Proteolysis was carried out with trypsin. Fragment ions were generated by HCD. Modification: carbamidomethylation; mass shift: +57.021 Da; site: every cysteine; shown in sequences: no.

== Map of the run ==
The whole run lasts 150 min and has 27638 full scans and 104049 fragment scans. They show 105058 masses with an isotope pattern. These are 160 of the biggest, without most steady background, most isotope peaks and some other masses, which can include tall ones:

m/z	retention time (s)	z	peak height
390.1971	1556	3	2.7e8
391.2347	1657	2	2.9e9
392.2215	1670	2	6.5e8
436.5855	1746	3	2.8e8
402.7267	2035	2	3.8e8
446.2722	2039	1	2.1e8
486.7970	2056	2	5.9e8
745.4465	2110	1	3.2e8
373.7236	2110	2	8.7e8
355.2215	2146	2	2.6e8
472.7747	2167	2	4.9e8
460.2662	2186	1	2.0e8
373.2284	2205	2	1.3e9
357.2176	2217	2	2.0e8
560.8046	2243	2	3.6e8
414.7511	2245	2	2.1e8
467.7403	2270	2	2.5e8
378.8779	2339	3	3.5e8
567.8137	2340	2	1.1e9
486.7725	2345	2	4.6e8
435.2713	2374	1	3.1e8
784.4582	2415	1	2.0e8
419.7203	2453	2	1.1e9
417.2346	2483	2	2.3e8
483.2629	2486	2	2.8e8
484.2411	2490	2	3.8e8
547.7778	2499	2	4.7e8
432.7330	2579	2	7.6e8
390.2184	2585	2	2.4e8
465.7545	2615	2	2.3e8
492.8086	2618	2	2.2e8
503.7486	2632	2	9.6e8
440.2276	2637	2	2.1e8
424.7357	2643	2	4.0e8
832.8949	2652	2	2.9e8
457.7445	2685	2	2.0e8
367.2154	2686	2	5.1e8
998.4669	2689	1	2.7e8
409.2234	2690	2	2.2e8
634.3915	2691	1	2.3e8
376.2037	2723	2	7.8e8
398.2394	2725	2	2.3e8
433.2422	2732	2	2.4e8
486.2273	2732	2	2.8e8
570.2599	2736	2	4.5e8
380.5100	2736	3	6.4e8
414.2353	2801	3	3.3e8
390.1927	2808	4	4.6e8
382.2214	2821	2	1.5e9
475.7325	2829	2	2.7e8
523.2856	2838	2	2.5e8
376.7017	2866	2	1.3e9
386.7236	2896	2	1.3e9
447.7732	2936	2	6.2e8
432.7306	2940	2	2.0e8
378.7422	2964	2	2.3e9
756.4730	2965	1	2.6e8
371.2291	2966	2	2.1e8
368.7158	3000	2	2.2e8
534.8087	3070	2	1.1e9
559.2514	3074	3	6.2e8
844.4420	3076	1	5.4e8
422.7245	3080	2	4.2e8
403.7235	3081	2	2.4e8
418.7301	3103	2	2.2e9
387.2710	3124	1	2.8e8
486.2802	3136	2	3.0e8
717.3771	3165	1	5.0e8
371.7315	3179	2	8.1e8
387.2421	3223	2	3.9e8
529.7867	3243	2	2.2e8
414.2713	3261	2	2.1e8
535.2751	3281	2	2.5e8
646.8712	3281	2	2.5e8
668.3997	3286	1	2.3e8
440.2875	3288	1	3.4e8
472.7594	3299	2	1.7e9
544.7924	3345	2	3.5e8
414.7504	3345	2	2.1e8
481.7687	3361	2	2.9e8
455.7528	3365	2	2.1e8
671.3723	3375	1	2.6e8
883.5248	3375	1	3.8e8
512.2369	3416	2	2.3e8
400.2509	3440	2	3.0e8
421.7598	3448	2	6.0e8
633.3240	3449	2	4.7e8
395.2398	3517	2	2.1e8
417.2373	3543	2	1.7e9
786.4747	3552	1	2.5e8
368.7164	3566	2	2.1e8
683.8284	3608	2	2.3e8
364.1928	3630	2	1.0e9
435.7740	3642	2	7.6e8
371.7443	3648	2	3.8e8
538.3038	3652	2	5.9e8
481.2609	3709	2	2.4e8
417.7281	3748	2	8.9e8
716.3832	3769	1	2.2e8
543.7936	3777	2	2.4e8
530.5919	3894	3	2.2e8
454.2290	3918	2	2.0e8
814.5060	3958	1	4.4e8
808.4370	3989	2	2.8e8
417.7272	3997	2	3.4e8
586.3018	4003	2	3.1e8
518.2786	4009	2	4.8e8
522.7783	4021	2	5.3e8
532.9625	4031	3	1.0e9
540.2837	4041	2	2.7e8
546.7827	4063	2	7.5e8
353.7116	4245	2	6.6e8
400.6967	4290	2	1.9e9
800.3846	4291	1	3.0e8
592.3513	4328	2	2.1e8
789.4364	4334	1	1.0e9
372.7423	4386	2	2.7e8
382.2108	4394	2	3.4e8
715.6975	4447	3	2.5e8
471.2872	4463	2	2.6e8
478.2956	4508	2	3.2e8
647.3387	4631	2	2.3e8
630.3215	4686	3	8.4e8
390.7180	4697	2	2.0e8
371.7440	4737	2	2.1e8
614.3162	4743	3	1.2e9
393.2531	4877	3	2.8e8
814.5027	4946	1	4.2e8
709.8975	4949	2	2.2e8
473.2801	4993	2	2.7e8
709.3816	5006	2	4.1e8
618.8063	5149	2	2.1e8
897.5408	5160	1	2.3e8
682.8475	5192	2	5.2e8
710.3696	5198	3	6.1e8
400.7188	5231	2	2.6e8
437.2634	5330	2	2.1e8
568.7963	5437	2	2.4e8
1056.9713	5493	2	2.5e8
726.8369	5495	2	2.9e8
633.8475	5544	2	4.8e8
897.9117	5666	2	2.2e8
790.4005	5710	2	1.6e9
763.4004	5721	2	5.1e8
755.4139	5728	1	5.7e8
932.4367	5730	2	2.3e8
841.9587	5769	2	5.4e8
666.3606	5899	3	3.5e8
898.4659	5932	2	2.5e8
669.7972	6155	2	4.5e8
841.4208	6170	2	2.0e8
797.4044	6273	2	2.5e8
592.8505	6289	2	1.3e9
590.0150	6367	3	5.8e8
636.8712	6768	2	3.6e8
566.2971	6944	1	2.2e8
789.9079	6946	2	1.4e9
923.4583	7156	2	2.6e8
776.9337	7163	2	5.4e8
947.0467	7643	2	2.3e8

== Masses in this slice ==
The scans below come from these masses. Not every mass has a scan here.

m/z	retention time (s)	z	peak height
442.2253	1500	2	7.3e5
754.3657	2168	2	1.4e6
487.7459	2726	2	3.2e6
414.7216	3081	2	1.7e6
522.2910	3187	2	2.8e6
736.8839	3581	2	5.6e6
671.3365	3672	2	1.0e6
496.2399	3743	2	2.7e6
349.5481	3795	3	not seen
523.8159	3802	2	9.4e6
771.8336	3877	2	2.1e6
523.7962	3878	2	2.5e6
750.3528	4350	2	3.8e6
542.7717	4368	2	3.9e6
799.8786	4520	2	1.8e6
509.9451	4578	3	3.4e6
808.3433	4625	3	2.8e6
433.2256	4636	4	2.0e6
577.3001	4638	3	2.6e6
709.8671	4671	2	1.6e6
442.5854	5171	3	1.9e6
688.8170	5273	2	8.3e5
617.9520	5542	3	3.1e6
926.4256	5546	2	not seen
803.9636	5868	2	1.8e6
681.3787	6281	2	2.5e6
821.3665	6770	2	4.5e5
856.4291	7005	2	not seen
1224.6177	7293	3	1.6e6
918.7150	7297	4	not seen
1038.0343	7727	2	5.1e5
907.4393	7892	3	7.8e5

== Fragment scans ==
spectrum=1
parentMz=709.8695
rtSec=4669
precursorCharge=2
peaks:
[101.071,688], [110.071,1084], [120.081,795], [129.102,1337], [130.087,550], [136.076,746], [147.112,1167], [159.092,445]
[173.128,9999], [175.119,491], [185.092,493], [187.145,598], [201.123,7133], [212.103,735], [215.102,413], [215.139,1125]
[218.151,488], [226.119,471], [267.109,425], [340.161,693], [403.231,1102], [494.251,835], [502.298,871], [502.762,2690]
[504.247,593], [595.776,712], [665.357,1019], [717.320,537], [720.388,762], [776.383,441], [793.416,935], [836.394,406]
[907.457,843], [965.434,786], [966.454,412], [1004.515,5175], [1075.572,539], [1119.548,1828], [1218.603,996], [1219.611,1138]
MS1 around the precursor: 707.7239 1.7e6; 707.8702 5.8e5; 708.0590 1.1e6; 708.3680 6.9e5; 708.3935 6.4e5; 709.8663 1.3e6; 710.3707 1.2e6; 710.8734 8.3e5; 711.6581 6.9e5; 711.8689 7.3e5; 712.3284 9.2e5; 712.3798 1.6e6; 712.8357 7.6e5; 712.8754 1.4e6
Rank 1: SIVDPNQYVNAAK [99%]
Labelled peaks: 147.112 -> y1, 218.151 -> y2, 403.231 -> y4, 502.298 -> y5, 665.357 -> y6, 793.416 -> y7, 907.457 -> y8, 1004.515 -> y9, 502.762 -> y9++, 1119.548 -> y10, 1218.603 -> y11, 201.123 -> b2, 129.102 -> y1-H2O, 130.087 -> y1-NH3, 776.383 -> y7-NH3, 494.251 -> y9-NH3++, 173.128 -> a2, 212.103 -> internal PN, 215.102 -> internal VD, 340.161 -> internal PNQ, 101.071 -> Q immonium, 136.076 -> Y immonium, 1219.611 -> y11 isotope

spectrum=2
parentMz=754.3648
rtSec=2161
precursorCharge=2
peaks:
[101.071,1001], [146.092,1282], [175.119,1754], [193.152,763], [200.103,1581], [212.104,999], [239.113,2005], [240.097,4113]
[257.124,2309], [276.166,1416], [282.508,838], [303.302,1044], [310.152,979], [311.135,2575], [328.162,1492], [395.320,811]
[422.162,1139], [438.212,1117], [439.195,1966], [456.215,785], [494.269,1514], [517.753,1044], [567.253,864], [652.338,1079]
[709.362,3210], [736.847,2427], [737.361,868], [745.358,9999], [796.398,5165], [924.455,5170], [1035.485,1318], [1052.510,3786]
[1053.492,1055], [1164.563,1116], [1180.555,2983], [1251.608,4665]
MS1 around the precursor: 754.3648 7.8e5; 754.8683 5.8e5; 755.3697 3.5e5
Rank 1: QQAQQQSGGTAFTR [99%]
Labelled peaks: 175.119 -> y1, 276.166 -> y2, 494.269 -> y4, 652.338 -> y6, 709.362 -> y7, 796.398 -> y8, 924.455 -> y9, 1052.510 -> y10, 1180.555 -> y11, 1251.608 -> y12, 257.124 -> b2, 328.162 -> b3, 456.215 -> b4, 1035.485 -> y10-NH3, 517.753 -> y10-H2O++, 239.113 -> b2-H2O, 240.097 -> b2-NH3, 310.152 -> b3-H2O, 311.135 -> b3-NH3, 438.212 -> b4-H2O, 439.195 -> b4-NH3, 567.253 -> b5-NH3, 101.071 -> a1, 745.358 -> p-H2O++, 200.103 -> internal QA

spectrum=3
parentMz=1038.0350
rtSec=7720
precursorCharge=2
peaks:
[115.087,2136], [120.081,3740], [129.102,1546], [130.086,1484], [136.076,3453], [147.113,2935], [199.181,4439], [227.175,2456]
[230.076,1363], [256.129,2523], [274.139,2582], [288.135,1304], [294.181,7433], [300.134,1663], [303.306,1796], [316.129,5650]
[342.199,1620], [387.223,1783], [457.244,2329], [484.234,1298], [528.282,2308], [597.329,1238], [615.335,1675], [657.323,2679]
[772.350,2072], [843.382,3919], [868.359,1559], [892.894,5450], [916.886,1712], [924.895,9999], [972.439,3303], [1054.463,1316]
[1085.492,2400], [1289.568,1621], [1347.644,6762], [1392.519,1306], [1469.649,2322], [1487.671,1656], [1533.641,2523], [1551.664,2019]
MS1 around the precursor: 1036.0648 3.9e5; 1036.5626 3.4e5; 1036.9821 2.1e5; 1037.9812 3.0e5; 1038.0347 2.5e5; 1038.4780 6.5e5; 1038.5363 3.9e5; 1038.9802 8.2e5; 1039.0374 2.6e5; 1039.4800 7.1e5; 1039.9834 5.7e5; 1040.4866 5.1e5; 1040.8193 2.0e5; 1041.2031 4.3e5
Rank 1: SSVILDLPLDDNVDAVDFK [90%]
Labelled peaks: 147.113 -> y1, 294.181 -> y2, 1347.644 -> y12, 274.139 -> b3, 387.223 -> b4, 615.335 -> b6, 129.102 -> y1-H2O, 130.086 -> y1-NH3, 256.129 -> b3-H2O, 597.329 -> b6-H2O, 342.199 -> internal ILD, 120.081 -> F immonium

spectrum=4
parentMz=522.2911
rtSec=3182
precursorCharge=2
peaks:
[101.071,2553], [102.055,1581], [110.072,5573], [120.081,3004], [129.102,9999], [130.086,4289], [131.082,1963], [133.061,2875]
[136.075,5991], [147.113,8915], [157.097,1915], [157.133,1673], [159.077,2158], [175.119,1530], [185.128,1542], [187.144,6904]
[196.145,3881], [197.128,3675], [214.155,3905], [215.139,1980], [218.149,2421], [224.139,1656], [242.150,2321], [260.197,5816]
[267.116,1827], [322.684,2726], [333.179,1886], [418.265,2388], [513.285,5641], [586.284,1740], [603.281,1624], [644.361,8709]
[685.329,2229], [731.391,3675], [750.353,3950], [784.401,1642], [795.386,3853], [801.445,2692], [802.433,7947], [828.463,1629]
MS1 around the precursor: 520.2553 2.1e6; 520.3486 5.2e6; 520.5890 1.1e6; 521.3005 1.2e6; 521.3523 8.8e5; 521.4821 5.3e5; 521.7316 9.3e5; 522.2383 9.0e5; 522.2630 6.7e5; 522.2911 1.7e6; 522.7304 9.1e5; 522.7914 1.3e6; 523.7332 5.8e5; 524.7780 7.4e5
Rank 1: QLASPESIAK [99%]
Labelled peaks: 147.113 -> y1, 218.149 -> y2, 418.265 -> y4, 644.361 -> y6, 322.684 -> y6++, 731.391 -> y7, 802.433 -> y8, 242.150 -> b2, 129.102 -> y1-H2O, 130.086 -> y1-NH3, 224.139 -> b2-H2O, 101.071 -> a1, 214.155 -> a2, 513.285 -> p-H2O++, 131.082 -> internal AS-CO, 157.133 -> internal LA-CO, 159.077 -> internal AS, 185.128 -> internal LA, 102.055 -> E immonium

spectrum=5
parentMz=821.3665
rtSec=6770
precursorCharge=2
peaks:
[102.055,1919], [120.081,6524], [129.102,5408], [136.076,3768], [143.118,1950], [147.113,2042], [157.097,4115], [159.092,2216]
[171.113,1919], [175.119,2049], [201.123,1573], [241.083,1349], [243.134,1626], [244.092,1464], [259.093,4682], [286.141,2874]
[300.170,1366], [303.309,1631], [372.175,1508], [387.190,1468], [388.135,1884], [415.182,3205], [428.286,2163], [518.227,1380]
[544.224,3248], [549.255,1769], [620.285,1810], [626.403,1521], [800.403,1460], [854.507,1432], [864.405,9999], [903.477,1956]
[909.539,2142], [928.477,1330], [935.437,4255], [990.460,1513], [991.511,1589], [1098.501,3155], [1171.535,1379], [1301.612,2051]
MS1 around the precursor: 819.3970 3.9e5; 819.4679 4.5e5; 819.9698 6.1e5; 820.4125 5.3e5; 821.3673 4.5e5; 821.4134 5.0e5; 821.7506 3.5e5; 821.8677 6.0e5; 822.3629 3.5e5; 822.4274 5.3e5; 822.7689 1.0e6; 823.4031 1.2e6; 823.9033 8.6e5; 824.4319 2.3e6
Rank 1: (carb)-LEEEYAPFASDAEK [85%]
Labelled peaks: 147.113 -> y1, 549.255 -> y5, 620.285 -> y6, 864.405 -> y8, 935.437 -> y9, 1098.501 -> y10, 157.097 -> b1, 286.141 -> b2, 415.182 -> b3, 544.224 -> b4, 129.102 -> a1, 387.190 -> a3, 241.083 -> internal EE-H2O, 259.093 -> internal EE, 388.135 -> internal EEE, 518.227 -> internal PFASD, 102.055 -> E immonium, 120.081 -> F immonium, 136.076 -> Y immonium

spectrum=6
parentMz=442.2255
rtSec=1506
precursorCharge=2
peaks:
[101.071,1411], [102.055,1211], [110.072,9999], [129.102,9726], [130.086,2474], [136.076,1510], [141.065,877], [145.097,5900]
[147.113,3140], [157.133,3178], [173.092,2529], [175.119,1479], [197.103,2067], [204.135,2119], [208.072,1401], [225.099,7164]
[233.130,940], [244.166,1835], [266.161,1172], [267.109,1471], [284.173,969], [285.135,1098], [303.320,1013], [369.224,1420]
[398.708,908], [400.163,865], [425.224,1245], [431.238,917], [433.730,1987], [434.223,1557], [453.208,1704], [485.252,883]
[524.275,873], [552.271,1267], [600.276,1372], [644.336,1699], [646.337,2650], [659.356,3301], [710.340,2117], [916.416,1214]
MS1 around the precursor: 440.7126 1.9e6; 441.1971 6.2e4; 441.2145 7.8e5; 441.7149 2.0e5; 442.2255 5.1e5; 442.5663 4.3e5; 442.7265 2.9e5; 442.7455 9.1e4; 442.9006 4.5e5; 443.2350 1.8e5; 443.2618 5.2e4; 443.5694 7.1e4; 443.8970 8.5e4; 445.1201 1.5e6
Rank 1: SHLDFHK [99%]
Labelled peaks: 147.113 -> y1, 284.173 -> y2, 431.238 -> y3, 659.356 -> y5, 398.708 -> y6++, 225.099 -> b2, 453.208 -> b4, 600.276 -> b5, 129.102 -> y1-H2O, 130.086 -> y1-NH3, 266.161 -> y2-H2O, 197.103 -> a2, 400.163 -> internal DFH, 110.072 -> H immonium

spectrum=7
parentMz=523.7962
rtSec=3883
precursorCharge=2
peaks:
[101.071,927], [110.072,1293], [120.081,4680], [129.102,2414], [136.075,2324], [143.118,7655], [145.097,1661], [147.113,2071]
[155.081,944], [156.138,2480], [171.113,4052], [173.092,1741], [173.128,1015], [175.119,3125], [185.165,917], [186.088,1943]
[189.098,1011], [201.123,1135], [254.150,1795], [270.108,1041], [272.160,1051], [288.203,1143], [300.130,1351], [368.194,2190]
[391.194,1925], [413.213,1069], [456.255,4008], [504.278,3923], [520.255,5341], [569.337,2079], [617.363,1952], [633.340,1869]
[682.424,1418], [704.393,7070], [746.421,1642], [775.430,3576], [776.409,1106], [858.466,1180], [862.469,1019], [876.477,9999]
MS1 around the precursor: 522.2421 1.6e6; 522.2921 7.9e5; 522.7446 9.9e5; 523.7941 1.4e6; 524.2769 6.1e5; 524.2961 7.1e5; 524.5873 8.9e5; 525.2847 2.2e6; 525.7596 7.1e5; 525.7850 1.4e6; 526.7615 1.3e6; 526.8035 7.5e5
Rank 1: AVTASILSER [99%]
Labelled peaks: 175.119 -> y1, 391.194 -> y3, 504.278 -> y4, 617.363 -> y5, 704.393 -> y6, 775.430 -> y7, 876.477 -> y8, 171.113 -> b2, 272.160 -> b3, 858.466 -> y8-H2O, 254.150 -> b3-H2O, 143.118 -> a2, 145.097 -> internal TA-CO, 155.081 -> internal TA-H2O, 173.092 -> internal TA, 173.128 -> internal VT-CO, 201.123 -> internal VT

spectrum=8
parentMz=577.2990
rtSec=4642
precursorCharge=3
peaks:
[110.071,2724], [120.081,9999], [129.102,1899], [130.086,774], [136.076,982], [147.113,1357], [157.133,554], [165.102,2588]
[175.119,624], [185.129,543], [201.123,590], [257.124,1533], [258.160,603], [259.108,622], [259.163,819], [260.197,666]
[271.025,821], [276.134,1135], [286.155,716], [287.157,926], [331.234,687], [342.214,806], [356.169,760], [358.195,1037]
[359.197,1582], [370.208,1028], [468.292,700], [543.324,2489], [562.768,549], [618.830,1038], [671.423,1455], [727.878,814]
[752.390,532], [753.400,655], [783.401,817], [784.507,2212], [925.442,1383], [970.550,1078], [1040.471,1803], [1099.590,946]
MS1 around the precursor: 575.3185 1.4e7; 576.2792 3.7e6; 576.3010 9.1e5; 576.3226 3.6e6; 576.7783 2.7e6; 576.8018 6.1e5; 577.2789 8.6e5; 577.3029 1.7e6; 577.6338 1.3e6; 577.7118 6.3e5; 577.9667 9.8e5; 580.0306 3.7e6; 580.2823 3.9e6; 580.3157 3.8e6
Rank 1: FQAFHEFQNLHALK [99%]
Labelled peaks: 147.113 -> y1, 260.197 -> y2, 331.234 -> y3, 468.292 -> y4, 970.550 -> y8, 1099.590 -> y9, 618.830 -> y10++, 727.878 -> y12++, 276.134 -> b2, 129.102 -> y1-H2O, 130.086 -> y1-NH3, 259.108 -> b2-NH3, 157.133 -> internal AL-CO, 185.129 -> internal AL, 356.169 -> internal AFH, 110.071 -> H immonium, 120.081 -> F immonium

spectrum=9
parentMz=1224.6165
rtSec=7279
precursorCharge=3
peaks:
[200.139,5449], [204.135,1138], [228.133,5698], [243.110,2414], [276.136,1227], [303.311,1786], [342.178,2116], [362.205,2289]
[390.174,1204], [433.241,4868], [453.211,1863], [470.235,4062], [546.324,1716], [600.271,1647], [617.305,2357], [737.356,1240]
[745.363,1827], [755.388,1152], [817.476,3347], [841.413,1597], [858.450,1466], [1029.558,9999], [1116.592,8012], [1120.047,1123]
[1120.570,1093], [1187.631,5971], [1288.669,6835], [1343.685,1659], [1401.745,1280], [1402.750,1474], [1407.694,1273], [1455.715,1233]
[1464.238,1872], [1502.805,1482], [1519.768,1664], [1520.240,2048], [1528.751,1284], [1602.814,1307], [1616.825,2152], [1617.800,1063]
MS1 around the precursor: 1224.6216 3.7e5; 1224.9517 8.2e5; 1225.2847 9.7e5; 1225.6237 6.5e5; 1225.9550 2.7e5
Rank 1: NLNQFQIEADFIGHNSNINTLTASPDGTLIASAGK [99%]
Labelled peaks: 204.135 -> y2, 362.205 -> y4, 433.241 -> y5, 546.324 -> y6, 817.476 -> y9, 1029.558 -> y11, 1116.592 -> y12, 1187.631 -> y13, 1288.669 -> y14, 1401.745 -> y15, 1502.805 -> y16, 1616.825 -> y17, 1407.694 -> y28++, 1464.238 -> y29++, 228.133 -> b2, 342.178 -> b3, 470.235 -> b4, 617.305 -> b5, 745.363 -> b6, 858.450 -> b7, 1455.715 -> y29-NH3++, 1519.768 -> y30-NH3++, 453.211 -> b4-NH3, 600.271 -> b5-NH3, 841.413 -> b7-NH3, 200.139 -> a2, 243.110 -> internal NQ, 276.136 -> internal QF, 390.174 -> internal NQF, 1402.750 -> y15 isotope

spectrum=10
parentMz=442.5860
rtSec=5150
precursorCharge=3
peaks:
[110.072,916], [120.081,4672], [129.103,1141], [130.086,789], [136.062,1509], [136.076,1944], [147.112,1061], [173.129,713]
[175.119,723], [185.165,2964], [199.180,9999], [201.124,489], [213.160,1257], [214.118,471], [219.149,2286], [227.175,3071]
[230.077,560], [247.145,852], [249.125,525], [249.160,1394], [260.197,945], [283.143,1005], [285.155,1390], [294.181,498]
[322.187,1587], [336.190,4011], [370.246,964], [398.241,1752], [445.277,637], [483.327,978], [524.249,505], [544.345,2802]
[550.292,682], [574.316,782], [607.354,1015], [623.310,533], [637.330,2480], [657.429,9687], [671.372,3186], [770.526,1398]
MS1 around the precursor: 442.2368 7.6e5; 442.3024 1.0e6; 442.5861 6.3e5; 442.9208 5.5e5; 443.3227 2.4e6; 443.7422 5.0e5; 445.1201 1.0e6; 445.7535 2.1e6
Rank 1: LIPSLHEELFK [90%]
Labelled peaks: 147.112 -> y1, 294.181 -> y2, 550.292 -> y9++, 227.175 -> b2, 129.103 -> y1-H2O, 130.086 -> y1-NH3, 199.180 -> a2, 110.072 -> H immonium, 120.081 -> F immonium

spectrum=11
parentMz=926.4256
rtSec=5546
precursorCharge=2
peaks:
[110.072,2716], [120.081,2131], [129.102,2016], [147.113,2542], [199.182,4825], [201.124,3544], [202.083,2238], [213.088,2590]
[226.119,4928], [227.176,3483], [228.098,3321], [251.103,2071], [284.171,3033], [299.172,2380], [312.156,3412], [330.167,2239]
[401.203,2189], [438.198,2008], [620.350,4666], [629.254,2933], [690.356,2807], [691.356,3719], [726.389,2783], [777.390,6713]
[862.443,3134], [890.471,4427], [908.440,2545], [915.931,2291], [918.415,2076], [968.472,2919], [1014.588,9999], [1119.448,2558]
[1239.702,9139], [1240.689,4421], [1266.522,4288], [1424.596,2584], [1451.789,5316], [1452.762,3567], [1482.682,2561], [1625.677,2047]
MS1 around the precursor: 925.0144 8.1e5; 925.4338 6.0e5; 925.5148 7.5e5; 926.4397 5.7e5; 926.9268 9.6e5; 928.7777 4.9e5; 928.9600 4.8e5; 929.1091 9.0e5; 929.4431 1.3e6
Rank 1: ILNSSAFDEFVDDDHK [90%]
Labelled peaks: 147.113 -> y1, 284.171 -> y2, 629.254 -> y5, 1119.448 -> y9, 1266.522 -> y10, 1424.596 -> y12, 1625.677 -> y14, 227.176 -> b2, 129.102 -> y1-H2O, 199.182 -> a2, 110.072 -> H immonium, 120.081 -> F immonium
Likely also present: LSEAPDPQPLLQSSLEK, 2+, precursor 926.49. Ions: 201.124 -> b2, 330.167 -> b3, 401.203 -> b4, 1014.588 -> y9, 1239.702 -> y11

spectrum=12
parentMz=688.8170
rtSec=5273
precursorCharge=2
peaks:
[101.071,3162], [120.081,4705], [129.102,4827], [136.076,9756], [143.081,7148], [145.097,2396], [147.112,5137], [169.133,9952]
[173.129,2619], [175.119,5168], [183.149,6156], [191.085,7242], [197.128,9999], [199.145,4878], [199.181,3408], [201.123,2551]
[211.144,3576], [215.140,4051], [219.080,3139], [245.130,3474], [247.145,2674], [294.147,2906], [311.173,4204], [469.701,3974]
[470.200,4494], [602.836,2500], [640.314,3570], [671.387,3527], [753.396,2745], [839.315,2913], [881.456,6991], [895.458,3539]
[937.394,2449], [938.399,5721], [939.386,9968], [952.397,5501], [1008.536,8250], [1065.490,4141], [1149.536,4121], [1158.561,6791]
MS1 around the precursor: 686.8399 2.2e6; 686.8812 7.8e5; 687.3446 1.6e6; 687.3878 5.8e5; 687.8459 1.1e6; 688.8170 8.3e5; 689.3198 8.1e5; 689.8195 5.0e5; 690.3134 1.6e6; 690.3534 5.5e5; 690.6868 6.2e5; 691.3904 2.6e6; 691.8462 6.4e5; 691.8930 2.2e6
Rank 1: SMGGYGAICGYLK [85%]
Labelled peaks: 147.112 -> y1, 640.314 -> y5, 753.396 -> y6, 881.456 -> y8, 1158.561 -> y11, 219.080 -> b2, 129.102 -> y1-H2O, 191.085 -> a2, 136.076 -> Y immonium

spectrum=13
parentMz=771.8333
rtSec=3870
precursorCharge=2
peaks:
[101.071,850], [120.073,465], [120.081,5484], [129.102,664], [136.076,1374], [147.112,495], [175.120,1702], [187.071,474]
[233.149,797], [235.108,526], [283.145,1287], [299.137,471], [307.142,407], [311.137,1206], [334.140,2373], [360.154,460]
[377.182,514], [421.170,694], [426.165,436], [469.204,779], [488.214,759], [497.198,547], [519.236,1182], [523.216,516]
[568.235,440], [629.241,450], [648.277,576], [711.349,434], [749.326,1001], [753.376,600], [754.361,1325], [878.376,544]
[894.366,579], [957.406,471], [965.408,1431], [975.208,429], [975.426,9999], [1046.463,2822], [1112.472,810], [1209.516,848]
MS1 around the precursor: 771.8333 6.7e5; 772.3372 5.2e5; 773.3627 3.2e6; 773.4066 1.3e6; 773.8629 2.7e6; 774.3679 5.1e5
Rank 1: ADFYAPETEGDEAK [99%]
Labelled peaks: 147.112 -> y1, 519.236 -> y5, 648.277 -> y6, 749.326 -> y7, 878.376 -> y8, 975.426 -> y9, 488.214 -> y9++, 1046.463 -> y10, 1209.516 -> y11, 187.071 -> b2, 334.140 -> b3, 497.198 -> b4, 568.235 -> b5, 129.102 -> y1-H2O, 957.406 -> y9-H2O, 469.204 -> a4, 235.108 -> internal YA, 283.145 -> internal FY-CO, 311.137 -> internal FY, 426.165 -> internal DFY, 629.241 -> internal PETEGD, 120.081 -> F immonium, 136.076 -> Y immonium

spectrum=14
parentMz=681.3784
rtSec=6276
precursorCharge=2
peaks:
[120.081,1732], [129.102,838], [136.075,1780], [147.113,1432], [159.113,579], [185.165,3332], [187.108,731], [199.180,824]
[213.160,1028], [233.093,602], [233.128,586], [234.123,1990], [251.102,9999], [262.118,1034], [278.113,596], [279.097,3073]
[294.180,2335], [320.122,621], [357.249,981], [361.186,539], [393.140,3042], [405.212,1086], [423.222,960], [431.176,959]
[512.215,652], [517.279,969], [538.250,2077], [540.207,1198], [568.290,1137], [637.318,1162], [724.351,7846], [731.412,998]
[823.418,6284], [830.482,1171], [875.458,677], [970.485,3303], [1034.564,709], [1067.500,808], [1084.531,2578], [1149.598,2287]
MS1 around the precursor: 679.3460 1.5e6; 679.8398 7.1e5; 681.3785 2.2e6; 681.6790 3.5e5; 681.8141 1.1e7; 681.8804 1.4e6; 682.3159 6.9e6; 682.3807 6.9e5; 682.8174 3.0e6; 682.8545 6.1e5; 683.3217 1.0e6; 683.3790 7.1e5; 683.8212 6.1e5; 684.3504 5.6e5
Rank 1: LVDGFVTLCPIK [99%]
Labelled peaks: 147.113 -> y1, 357.249 -> y3, 517.279 -> y4, 731.412 -> y6, 830.482 -> y7, 1034.564 -> y9, 1149.598 -> y10, 213.160 -> b2, 129.102 -> y1-H2O, 185.165 -> a2, 320.122 -> internal DGF, 405.212 -> internal GFVT, 120.081 -> F immonium

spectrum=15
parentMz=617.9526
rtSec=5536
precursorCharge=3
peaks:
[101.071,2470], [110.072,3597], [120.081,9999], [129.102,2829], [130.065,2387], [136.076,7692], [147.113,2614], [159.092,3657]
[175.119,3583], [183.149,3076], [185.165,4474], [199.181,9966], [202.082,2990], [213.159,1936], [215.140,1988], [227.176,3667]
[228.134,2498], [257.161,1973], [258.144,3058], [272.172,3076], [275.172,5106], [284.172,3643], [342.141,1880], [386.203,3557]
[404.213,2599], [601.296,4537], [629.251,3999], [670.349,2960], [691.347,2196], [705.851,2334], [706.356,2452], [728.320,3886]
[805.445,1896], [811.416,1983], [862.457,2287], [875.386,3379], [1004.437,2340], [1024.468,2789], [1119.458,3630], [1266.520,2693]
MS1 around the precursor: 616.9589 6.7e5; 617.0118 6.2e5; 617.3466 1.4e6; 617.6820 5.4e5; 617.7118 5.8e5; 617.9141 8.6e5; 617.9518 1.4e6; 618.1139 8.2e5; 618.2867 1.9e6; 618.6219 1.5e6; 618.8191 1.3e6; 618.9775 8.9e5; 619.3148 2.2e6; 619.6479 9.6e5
Same neutral mass as scan 11, in a different charge state and at about the same time. Recurring here: that scan's b2, y1, y2, y5, y9 and y10.
Rank 1: ILNSSAFDEFVDDDHK [99%]
Labelled peaks: 147.113 -> y1, 284.172 -> y2, 629.251 -> y5, 728.320 -> y6, 875.386 -> y7, 1004.437 -> y8, 1119.458 -> y9, 1266.520 -> y10, 227.176 -> b2, 129.102 -> y1-H2O, 199.181 -> a2, 110.072 -> H immonium, 120.081 -> F immonium

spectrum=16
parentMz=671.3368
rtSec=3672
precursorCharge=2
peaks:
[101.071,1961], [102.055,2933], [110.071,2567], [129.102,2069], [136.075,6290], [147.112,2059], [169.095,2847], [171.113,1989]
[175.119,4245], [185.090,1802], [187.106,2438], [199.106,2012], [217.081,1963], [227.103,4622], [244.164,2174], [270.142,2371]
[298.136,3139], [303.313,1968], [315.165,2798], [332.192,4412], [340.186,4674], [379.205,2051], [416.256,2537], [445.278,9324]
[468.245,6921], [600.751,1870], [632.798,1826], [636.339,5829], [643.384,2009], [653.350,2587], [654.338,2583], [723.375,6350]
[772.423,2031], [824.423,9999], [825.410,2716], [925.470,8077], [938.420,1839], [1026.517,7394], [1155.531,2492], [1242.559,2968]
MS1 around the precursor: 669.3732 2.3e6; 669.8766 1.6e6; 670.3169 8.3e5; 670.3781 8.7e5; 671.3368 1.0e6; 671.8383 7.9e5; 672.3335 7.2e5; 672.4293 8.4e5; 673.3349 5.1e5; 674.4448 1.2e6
Rank 1: VSETTTSGSLGFR [99%]
Labelled peaks: 175.119 -> y1, 379.205 -> y3, 636.339 -> y6, 723.375 -> y7, 824.423 -> y8, 925.470 -> y9, 1026.517 -> y10, 187.106 -> b2, 169.095 -> b2-H2O, 298.136 -> b3-H2O, 315.165 -> internal GSLG, 102.055 -> E immonium

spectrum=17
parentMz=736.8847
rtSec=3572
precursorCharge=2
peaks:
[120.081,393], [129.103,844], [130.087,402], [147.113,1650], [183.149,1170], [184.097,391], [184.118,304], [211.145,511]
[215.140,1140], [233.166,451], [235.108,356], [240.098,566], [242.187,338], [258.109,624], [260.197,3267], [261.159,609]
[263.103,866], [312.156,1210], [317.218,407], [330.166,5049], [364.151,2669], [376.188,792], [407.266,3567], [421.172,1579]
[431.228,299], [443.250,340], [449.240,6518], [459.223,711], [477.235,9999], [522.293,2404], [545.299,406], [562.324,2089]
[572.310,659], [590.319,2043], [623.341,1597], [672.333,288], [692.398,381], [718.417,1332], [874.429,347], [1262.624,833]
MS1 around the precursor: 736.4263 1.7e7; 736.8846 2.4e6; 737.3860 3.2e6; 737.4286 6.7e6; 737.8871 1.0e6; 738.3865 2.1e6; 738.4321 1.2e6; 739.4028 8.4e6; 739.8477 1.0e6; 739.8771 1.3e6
Rank 1: PLSSTLNQDEAVAK [60%]
Labelled peaks: 147.113 -> y1, 317.218 -> y3, 874.429 -> y8, 1262.624 -> y12, 211.145 -> b2, 129.103 -> y1-H2O, 130.087 -> y1-NH3, 183.149 -> a2

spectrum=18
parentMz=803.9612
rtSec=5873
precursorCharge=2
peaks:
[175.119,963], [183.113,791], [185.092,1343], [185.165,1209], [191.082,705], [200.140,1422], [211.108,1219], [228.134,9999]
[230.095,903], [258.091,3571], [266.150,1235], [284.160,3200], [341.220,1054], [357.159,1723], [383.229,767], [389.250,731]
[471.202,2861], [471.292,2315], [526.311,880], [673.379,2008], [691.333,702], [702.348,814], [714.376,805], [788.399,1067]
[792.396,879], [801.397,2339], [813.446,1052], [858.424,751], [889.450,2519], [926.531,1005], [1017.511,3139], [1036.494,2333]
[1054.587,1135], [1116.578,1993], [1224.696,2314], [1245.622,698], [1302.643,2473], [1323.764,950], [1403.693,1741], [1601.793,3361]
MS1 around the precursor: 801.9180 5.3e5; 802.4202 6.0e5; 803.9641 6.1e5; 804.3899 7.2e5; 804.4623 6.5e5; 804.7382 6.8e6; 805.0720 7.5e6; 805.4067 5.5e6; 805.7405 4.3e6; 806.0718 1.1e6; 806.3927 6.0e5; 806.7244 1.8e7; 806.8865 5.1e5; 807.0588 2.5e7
Rank 1: SPVVGIQIVNEPLGGK [99%]
Labelled peaks: 471.292 -> y5, 714.376 -> y7, 813.446 -> y8, 926.531 -> y9, 1054.587 -> y10, 1224.696 -> y12, 1323.764 -> y13, 185.092 -> b2, 284.160 -> b3, 383.229 -> b4, 266.150 -> b3-H2O, 228.134 -> internal LGG, 341.220 -> internal QIV

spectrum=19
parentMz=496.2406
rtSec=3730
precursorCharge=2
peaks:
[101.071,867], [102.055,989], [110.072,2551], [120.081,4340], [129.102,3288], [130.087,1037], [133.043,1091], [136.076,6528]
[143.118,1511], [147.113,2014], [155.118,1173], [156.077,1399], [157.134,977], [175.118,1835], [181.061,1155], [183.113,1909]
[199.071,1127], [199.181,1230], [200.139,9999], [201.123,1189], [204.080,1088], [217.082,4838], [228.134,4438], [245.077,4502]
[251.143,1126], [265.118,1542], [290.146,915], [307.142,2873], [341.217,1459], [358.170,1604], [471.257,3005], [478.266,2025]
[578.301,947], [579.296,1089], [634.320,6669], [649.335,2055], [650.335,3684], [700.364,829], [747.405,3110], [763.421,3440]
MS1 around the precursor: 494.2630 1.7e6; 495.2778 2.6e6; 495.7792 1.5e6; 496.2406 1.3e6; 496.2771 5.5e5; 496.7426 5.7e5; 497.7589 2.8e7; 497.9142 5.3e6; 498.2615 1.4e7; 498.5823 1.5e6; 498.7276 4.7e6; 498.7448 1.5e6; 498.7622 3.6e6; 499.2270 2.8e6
Rank 1: unknown

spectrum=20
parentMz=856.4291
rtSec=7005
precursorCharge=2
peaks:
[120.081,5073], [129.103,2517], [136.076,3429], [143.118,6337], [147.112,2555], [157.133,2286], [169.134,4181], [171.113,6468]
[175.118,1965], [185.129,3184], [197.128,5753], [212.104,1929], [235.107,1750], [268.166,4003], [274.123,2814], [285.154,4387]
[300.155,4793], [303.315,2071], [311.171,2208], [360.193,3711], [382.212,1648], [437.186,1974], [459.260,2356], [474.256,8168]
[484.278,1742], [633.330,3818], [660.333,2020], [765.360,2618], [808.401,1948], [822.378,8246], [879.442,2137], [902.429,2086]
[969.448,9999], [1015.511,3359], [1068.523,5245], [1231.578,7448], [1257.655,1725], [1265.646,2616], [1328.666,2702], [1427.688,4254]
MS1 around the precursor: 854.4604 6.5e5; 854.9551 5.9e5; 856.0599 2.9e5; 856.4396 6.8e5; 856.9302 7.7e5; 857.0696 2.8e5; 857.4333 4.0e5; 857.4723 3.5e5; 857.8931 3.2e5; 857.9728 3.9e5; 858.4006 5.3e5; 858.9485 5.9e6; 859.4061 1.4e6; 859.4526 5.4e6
Rank 1: AVNPVYVFGPQMFDK [99%]
Labelled peaks: 147.112 -> y1, 765.360 -> y6, 822.378 -> y7, 969.448 -> y8, 1068.523 -> y9, 1231.578 -> y10, 1427.688 -> y12, 171.113 -> b2, 285.154 -> b3, 382.212 -> b4, 129.103 -> y1-H2O, 143.118 -> a2, 169.134 -> internal PV-CO, 197.128 -> internal PV, 212.104 -> internal NP, 311.171 -> internal VNP, 360.193 -> internal PVY, 459.260 -> internal PVYV, 120.081 -> F immonium, 136.076 -> Y immonium

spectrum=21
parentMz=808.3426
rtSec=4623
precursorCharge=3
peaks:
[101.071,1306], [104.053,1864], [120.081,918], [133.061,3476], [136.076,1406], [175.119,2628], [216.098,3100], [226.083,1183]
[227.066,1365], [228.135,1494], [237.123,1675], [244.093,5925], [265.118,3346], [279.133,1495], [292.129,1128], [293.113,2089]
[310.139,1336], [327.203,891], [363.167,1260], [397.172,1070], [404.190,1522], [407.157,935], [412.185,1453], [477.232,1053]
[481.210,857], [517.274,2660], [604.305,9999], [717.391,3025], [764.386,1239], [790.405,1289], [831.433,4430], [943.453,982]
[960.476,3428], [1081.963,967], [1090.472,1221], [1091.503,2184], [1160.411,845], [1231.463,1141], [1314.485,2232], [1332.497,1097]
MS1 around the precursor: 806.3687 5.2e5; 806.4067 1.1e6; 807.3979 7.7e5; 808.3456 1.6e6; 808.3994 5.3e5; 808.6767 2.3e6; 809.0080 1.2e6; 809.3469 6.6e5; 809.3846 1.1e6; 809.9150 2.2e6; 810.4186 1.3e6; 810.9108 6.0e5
Rank 1: DQYEQDHEDATMENLSLNDR [99%]
Labelled peaks: 175.119 -> y1, 404.190 -> y3, 517.274 -> y4, 604.305 -> y5, 717.391 -> y6, 831.433 -> y7, 960.476 -> y8, 1091.503 -> y9, 1090.472 -> y18++, 244.093 -> b2, 407.157 -> b3, 1160.411 -> b9, 1231.463 -> b10, 1332.497 -> b11, 943.453 -> y8-NH3, 1081.963 -> y18-NH3++, 226.083 -> b2-H2O, 227.066 -> b2-NH3, 1314.485 -> b11-H2O, 216.098 -> a2, 228.135 -> internal NL, 265.118 -> internal YE-CO, 292.129 -> internal QY, 293.113 -> internal YE, 101.071 -> Q immonium, 104.053 -> M immonium, 136.076 -> Y immonium

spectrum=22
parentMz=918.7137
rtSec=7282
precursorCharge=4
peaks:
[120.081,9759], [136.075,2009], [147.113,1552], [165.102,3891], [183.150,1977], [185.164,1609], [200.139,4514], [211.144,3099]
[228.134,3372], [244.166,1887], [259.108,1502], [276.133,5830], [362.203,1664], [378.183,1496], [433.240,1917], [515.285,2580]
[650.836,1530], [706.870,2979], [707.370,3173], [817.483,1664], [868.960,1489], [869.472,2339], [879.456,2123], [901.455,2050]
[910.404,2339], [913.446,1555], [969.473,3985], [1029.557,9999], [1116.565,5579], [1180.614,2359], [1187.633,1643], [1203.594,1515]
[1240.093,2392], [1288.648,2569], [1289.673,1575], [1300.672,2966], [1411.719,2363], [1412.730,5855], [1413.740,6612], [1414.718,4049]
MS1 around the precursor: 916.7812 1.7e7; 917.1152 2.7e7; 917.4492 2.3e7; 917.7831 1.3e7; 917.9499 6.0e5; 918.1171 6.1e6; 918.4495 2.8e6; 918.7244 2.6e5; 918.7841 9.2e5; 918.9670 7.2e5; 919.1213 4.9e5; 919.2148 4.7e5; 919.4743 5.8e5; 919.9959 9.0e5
The same neutral mass as scan 9, in a different charge state and at about the same time. Recurring here: scan 9's b2, y4, y5, y9, y11 and y13.
Rank 1: NLNQFQIEADFIGHNSNINTLTASPDGTLIASAGK [60%]
Labelled peaks: 147.113 -> y1, 362.203 -> y4, 433.240 -> y5, 817.483 -> y9, 1029.557 -> y11, 515.285 -> y11++, 1187.633 -> y13, 228.134 -> b2, 969.473 -> b8-H2O, 200.139 -> a2, 120.081 -> F immonium

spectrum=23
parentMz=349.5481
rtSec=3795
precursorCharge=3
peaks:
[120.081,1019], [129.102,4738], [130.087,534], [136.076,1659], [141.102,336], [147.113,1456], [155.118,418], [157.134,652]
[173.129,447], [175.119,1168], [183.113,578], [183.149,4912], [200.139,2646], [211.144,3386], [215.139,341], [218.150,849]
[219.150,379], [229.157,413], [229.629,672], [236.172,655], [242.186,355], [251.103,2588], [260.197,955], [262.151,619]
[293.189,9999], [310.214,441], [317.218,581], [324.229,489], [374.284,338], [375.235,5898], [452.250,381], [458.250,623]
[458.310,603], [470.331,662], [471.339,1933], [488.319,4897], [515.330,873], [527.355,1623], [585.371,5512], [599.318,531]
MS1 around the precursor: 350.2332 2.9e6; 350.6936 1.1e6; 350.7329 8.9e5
Rank 1: DYLKPLVAK [90%]
Labelled peaks: 147.113 -> y1, 218.150 -> y2, 317.218 -> y3, 527.355 -> y5, 129.102 -> y1-H2O, 130.087 -> y1-NH3, 200.139 -> y2-H2O, 599.318 -> b5-H2O, 251.103 -> a2, 136.076 -> Y immonium

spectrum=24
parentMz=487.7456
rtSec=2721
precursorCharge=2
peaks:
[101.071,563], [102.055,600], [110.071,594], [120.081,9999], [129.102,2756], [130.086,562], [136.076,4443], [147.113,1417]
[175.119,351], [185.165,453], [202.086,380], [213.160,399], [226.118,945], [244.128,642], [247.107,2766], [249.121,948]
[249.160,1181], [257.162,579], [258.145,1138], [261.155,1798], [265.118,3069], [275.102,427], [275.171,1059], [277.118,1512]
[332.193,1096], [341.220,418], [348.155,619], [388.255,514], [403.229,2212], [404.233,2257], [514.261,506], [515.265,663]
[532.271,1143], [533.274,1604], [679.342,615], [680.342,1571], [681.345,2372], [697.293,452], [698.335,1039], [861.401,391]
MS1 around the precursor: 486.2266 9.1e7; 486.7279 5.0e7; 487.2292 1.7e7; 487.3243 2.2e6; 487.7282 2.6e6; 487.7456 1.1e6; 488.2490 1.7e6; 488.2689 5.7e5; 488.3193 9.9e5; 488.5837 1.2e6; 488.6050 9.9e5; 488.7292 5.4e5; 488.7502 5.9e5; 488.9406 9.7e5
Rank 1: LYSYTEAK [75%]
Labelled peaks: 147.113 -> y1, 698.335 -> y6, 861.401 -> y7, 129.102 -> y1-H2O, 130.086 -> y1-NH3, 249.160 -> a2, 102.055 -> E immonium, 136.076 -> Y immonium
Likely also present: EYFEAANK, 2+, precursor 486.23. Ions: 261.155 -> y2, 332.193 -> y3, 403.229 -> y4, 532.271 -> y5, 679.342 -> y6

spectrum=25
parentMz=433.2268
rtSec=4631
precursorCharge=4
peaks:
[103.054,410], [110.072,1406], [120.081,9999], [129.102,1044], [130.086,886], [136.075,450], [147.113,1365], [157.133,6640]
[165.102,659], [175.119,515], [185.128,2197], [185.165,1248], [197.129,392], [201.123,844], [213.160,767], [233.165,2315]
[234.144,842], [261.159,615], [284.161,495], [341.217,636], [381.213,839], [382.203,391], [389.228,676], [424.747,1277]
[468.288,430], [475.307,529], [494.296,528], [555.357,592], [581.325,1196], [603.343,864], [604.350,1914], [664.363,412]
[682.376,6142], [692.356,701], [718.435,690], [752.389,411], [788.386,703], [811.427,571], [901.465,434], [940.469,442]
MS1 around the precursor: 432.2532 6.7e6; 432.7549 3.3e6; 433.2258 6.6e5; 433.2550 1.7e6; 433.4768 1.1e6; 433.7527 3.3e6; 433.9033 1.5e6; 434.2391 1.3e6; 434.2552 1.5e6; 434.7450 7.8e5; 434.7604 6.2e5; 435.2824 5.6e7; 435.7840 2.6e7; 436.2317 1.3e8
Rank 1: FQAFHEFQNLHALK [60%]
Labelled peaks: 147.113 -> y1, 468.288 -> y4, 692.356 -> y11++, 129.102 -> y1-H2O, 130.086 -> y1-NH3, 110.072 -> H immonium, 120.081 -> F immonium

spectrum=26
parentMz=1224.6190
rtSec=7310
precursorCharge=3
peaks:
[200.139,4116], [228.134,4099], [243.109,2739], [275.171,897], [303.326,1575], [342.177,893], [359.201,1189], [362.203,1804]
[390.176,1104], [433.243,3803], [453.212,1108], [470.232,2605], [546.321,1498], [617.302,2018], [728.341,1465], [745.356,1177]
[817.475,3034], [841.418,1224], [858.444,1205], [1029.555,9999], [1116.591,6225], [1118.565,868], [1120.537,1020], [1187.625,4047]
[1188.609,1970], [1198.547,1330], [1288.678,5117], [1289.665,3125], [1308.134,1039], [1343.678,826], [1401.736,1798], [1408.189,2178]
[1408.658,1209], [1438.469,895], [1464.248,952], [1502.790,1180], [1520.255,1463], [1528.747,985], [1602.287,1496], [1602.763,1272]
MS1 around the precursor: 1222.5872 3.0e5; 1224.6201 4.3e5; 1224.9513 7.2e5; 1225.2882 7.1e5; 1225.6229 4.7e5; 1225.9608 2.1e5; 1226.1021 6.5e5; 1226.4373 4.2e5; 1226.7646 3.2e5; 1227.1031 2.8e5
Same precursor as scan 9. The peaks in common include that scan's y9, y11, y12, y13, y14, y15, y16 and y29++.
Rank 1: NLNQFQIEADFIGHNSNINTLTASPDGTLIASAGK [99%]
Labelled peaks: 275.171 -> y3, 362.203 -> y4, 433.243 -> y5, 546.321 -> y6, 817.475 -> y9, 1029.555 -> y11, 1116.591 -> y12, 1187.625 -> y13, 1288.678 -> y14, 1401.736 -> y15, 1502.790 -> y16, 1464.248 -> y29++, 228.134 -> b2, 342.177 -> b3, 470.232 -> b4, 617.302 -> b5, 745.356 -> b6, 858.444 -> b7, 453.212 -> b4-NH3, 728.341 -> b6-NH3, 841.418 -> b7-NH3, 200.139 -> a2, 243.109 -> internal NQ, 390.176 -> internal NQF

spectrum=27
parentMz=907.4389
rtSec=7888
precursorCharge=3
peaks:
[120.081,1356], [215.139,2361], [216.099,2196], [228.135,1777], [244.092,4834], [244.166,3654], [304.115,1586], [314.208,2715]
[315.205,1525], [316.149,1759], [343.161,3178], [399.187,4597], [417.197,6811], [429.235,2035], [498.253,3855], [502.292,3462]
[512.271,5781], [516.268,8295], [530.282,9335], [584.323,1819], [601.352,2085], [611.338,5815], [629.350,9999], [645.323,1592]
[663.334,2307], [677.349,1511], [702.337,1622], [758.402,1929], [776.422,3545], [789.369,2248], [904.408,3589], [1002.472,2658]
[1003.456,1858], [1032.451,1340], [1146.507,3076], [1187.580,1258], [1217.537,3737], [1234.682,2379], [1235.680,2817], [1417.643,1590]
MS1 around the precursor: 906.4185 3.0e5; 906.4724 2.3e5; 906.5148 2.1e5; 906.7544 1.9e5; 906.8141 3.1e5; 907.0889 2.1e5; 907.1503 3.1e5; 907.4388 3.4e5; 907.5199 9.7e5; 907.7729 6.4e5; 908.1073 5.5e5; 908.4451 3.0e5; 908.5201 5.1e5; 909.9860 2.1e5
Rank 1: NEVSSFIDAINLSIANQDSSANDAPK [90%]
Labelled peaks: 244.166 -> y2, 315.205 -> y3, 702.337 -> y7, 789.369 -> y8, 904.408 -> y9, 1032.451 -> y10, 1146.507 -> y11, 1217.537 -> y12, 1417.643 -> y14, 244.092 -> b2, 343.161 -> b3, 216.099 -> a2, 314.208 -> internal LSI, 316.149 -> internal EVS, 120.081 -> F immonium

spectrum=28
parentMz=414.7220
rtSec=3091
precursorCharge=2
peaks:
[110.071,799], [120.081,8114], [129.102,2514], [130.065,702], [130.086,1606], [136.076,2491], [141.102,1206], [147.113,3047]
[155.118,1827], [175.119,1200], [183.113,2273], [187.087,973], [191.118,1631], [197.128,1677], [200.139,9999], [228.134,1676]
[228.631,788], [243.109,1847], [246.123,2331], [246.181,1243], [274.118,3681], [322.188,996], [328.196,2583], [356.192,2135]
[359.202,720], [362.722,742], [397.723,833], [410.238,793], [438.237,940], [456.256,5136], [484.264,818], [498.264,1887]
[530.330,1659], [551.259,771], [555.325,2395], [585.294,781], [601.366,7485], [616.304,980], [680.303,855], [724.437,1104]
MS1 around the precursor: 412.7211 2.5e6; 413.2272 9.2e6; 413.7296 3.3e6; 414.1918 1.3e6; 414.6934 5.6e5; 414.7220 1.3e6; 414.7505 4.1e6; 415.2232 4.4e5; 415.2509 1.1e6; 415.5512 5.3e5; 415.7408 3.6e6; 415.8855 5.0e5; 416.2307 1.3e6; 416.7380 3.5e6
Rank 1: SWVPPSR [95%]
Labelled peaks: 175.119 -> y1, 359.202 -> y3, 456.256 -> y4, 228.631 -> y4++, 555.325 -> y5, 274.118 -> b2, 246.123 -> a2

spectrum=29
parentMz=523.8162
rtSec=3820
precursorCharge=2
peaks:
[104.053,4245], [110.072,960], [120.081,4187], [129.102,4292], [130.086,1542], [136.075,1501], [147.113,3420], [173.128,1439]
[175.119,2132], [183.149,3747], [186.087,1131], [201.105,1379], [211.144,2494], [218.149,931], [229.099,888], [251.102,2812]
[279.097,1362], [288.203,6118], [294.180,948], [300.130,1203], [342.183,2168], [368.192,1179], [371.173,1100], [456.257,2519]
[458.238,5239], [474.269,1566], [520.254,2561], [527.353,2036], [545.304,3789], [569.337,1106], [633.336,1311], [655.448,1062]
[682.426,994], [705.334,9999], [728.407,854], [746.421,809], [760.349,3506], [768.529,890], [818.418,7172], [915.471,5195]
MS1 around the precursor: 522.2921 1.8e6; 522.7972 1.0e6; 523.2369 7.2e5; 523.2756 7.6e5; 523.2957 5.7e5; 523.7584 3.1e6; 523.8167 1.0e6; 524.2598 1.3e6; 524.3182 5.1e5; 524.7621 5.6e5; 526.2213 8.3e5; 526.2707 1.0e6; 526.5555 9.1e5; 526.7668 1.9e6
The same neutral mass as scan 23, in a different charge state and at about the same time. Shared peaks include that scan's y1, y2 and y5.
Rank 1: DYLKPLVAK [99%]
Labelled peaks: 147.113 -> y1, 218.149 -> y2, 527.353 -> y5, 655.448 -> y6, 768.529 -> y7, 279.097 -> b2, 129.102 -> y1-H2O, 130.086 -> y1-NH3, 251.102 -> a2, 136.075 -> Y immonium

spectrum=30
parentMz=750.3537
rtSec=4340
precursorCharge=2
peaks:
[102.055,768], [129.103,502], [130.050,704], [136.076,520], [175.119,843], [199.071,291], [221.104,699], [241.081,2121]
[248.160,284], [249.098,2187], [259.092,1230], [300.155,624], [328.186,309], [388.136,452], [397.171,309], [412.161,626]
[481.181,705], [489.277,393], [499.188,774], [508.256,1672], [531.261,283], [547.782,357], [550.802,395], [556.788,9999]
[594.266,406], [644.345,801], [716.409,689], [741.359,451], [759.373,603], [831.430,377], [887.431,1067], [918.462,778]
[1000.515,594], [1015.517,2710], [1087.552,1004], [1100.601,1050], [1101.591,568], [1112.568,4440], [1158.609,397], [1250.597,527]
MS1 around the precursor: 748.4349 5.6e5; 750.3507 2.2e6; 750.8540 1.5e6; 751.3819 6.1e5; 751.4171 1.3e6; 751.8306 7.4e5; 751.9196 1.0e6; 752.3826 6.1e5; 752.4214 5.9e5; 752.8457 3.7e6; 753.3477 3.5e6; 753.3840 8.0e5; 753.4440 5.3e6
Rank 1: (ac)-SEEPPSDQVNSLR [99%]
Labelled peaks: 175.119 -> y1, 489.277 -> y4, 716.409 -> y6, 831.430 -> y7, 918.462 -> y8, 1015.517 -> y9, 1112.568 -> y10, 556.788 -> y10++, 130.050 -> b1, 259.092 -> b2, 388.136 -> b3, 547.782 -> y10-H2O++, 241.081 -> b2-H2O, 102.055 -> a1, 397.171 -> internal PPSD

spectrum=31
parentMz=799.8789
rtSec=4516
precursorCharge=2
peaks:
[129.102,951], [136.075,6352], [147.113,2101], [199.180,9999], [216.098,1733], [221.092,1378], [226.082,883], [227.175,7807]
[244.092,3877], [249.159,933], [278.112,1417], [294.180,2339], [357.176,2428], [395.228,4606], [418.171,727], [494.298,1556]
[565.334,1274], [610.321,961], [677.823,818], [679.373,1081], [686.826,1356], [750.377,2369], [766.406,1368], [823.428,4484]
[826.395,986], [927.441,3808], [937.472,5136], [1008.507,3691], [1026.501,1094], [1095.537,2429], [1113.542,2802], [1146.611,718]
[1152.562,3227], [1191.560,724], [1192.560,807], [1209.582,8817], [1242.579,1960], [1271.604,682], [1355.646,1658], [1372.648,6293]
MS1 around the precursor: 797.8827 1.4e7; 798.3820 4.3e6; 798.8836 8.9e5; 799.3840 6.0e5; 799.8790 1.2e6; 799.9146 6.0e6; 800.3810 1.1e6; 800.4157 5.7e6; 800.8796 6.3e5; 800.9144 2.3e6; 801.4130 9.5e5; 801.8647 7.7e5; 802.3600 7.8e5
Rank 1: NELESVTTDTNTFK [99%]
Labelled peaks: 147.113 -> y1, 294.180 -> y2, 395.228 -> y3, 610.321 -> y5, 826.395 -> y7, 927.441 -> y8, 1026.501 -> y9, 1113.542 -> y10, 1242.579 -> y11, 244.092 -> b2, 357.176 -> b3, 129.102 -> y1-H2O, 1008.507 -> y9-H2O, 1095.537 -> y10-H2O, 226.082 -> b2-H2O, 216.098 -> a2

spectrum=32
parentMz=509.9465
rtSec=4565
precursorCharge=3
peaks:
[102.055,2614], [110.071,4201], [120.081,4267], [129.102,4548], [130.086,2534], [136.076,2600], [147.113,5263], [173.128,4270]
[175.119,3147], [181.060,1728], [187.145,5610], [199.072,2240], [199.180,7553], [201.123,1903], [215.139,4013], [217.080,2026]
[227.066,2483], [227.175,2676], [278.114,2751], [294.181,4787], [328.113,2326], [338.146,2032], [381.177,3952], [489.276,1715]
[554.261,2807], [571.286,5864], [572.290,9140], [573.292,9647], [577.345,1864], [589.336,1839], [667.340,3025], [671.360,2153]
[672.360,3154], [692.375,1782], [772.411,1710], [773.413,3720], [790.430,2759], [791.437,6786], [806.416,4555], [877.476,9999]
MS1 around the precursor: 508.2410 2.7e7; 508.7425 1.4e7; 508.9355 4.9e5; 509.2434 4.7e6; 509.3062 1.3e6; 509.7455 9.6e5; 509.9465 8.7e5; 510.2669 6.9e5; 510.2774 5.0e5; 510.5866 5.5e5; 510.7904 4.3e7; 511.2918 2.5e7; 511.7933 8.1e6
Rank 1: ITEAHVPIIDTYR [75%]
Labelled peaks: 175.119 -> y1, 554.261 -> y4, 667.340 -> y5, 877.476 -> y7, 215.139 -> b2, 187.145 -> a2, 338.146 -> internal EAH, 102.055 -> E immonium, 110.071 -> H immonium, 136.076 -> Y immonium

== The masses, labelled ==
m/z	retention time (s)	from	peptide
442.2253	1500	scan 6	SHLDFHK
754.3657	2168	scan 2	QQAQQQSGGTAFTR
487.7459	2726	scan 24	LYSYTEAK (uncertain)
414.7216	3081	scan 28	SWVPPSR
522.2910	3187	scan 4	QLASPESIAK
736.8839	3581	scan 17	PLSSTLNQDEAVAK (uncertain)
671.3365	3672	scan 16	VSETTTSGSLGFR
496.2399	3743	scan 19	unassigned
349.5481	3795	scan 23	DYLKPLVAK
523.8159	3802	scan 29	DYLKPLVAK
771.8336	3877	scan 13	ADFYAPETEGDEAK
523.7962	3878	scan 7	AVTASILSER
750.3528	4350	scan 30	(ac)-SEEPPSDQVNSLR
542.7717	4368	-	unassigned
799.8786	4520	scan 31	NELESVTTDTNTFK
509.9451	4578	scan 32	ITEAHVPIIDTYR (uncertain)
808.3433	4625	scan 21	DQYEQDHEDATMENLSLNDR
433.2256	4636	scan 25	FQAFHEFQNLHALK (uncertain)
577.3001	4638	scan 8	FQAFHEFQNLHALK
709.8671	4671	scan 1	SIVDPNQYVNAAK
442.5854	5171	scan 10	LIPSLHEELFK
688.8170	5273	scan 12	SMGGYGAICGYLK
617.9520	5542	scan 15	ILNSSAFDEFVDDDHK
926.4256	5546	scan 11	ILNSSAFDEFVDDDHK
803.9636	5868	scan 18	SPVVGIQIVNEPLGGK
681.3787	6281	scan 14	LVDGFVTLCPIK
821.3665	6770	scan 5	(carb)-LEEEYAPFASDAEK
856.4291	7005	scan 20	AVNPVYVFGPQMFDK
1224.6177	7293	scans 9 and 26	NLNQFQIEADFIGHNSNINTLTASPDGTLIASAGK
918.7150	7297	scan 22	NLNQFQIEADFIGHNSNINTLTASPDGTLIASAGK (uncertain)
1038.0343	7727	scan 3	SSVILDLPLDDNVDAVDFK
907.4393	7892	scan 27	NEVSSFIDAINLSIANQDSSANDAPK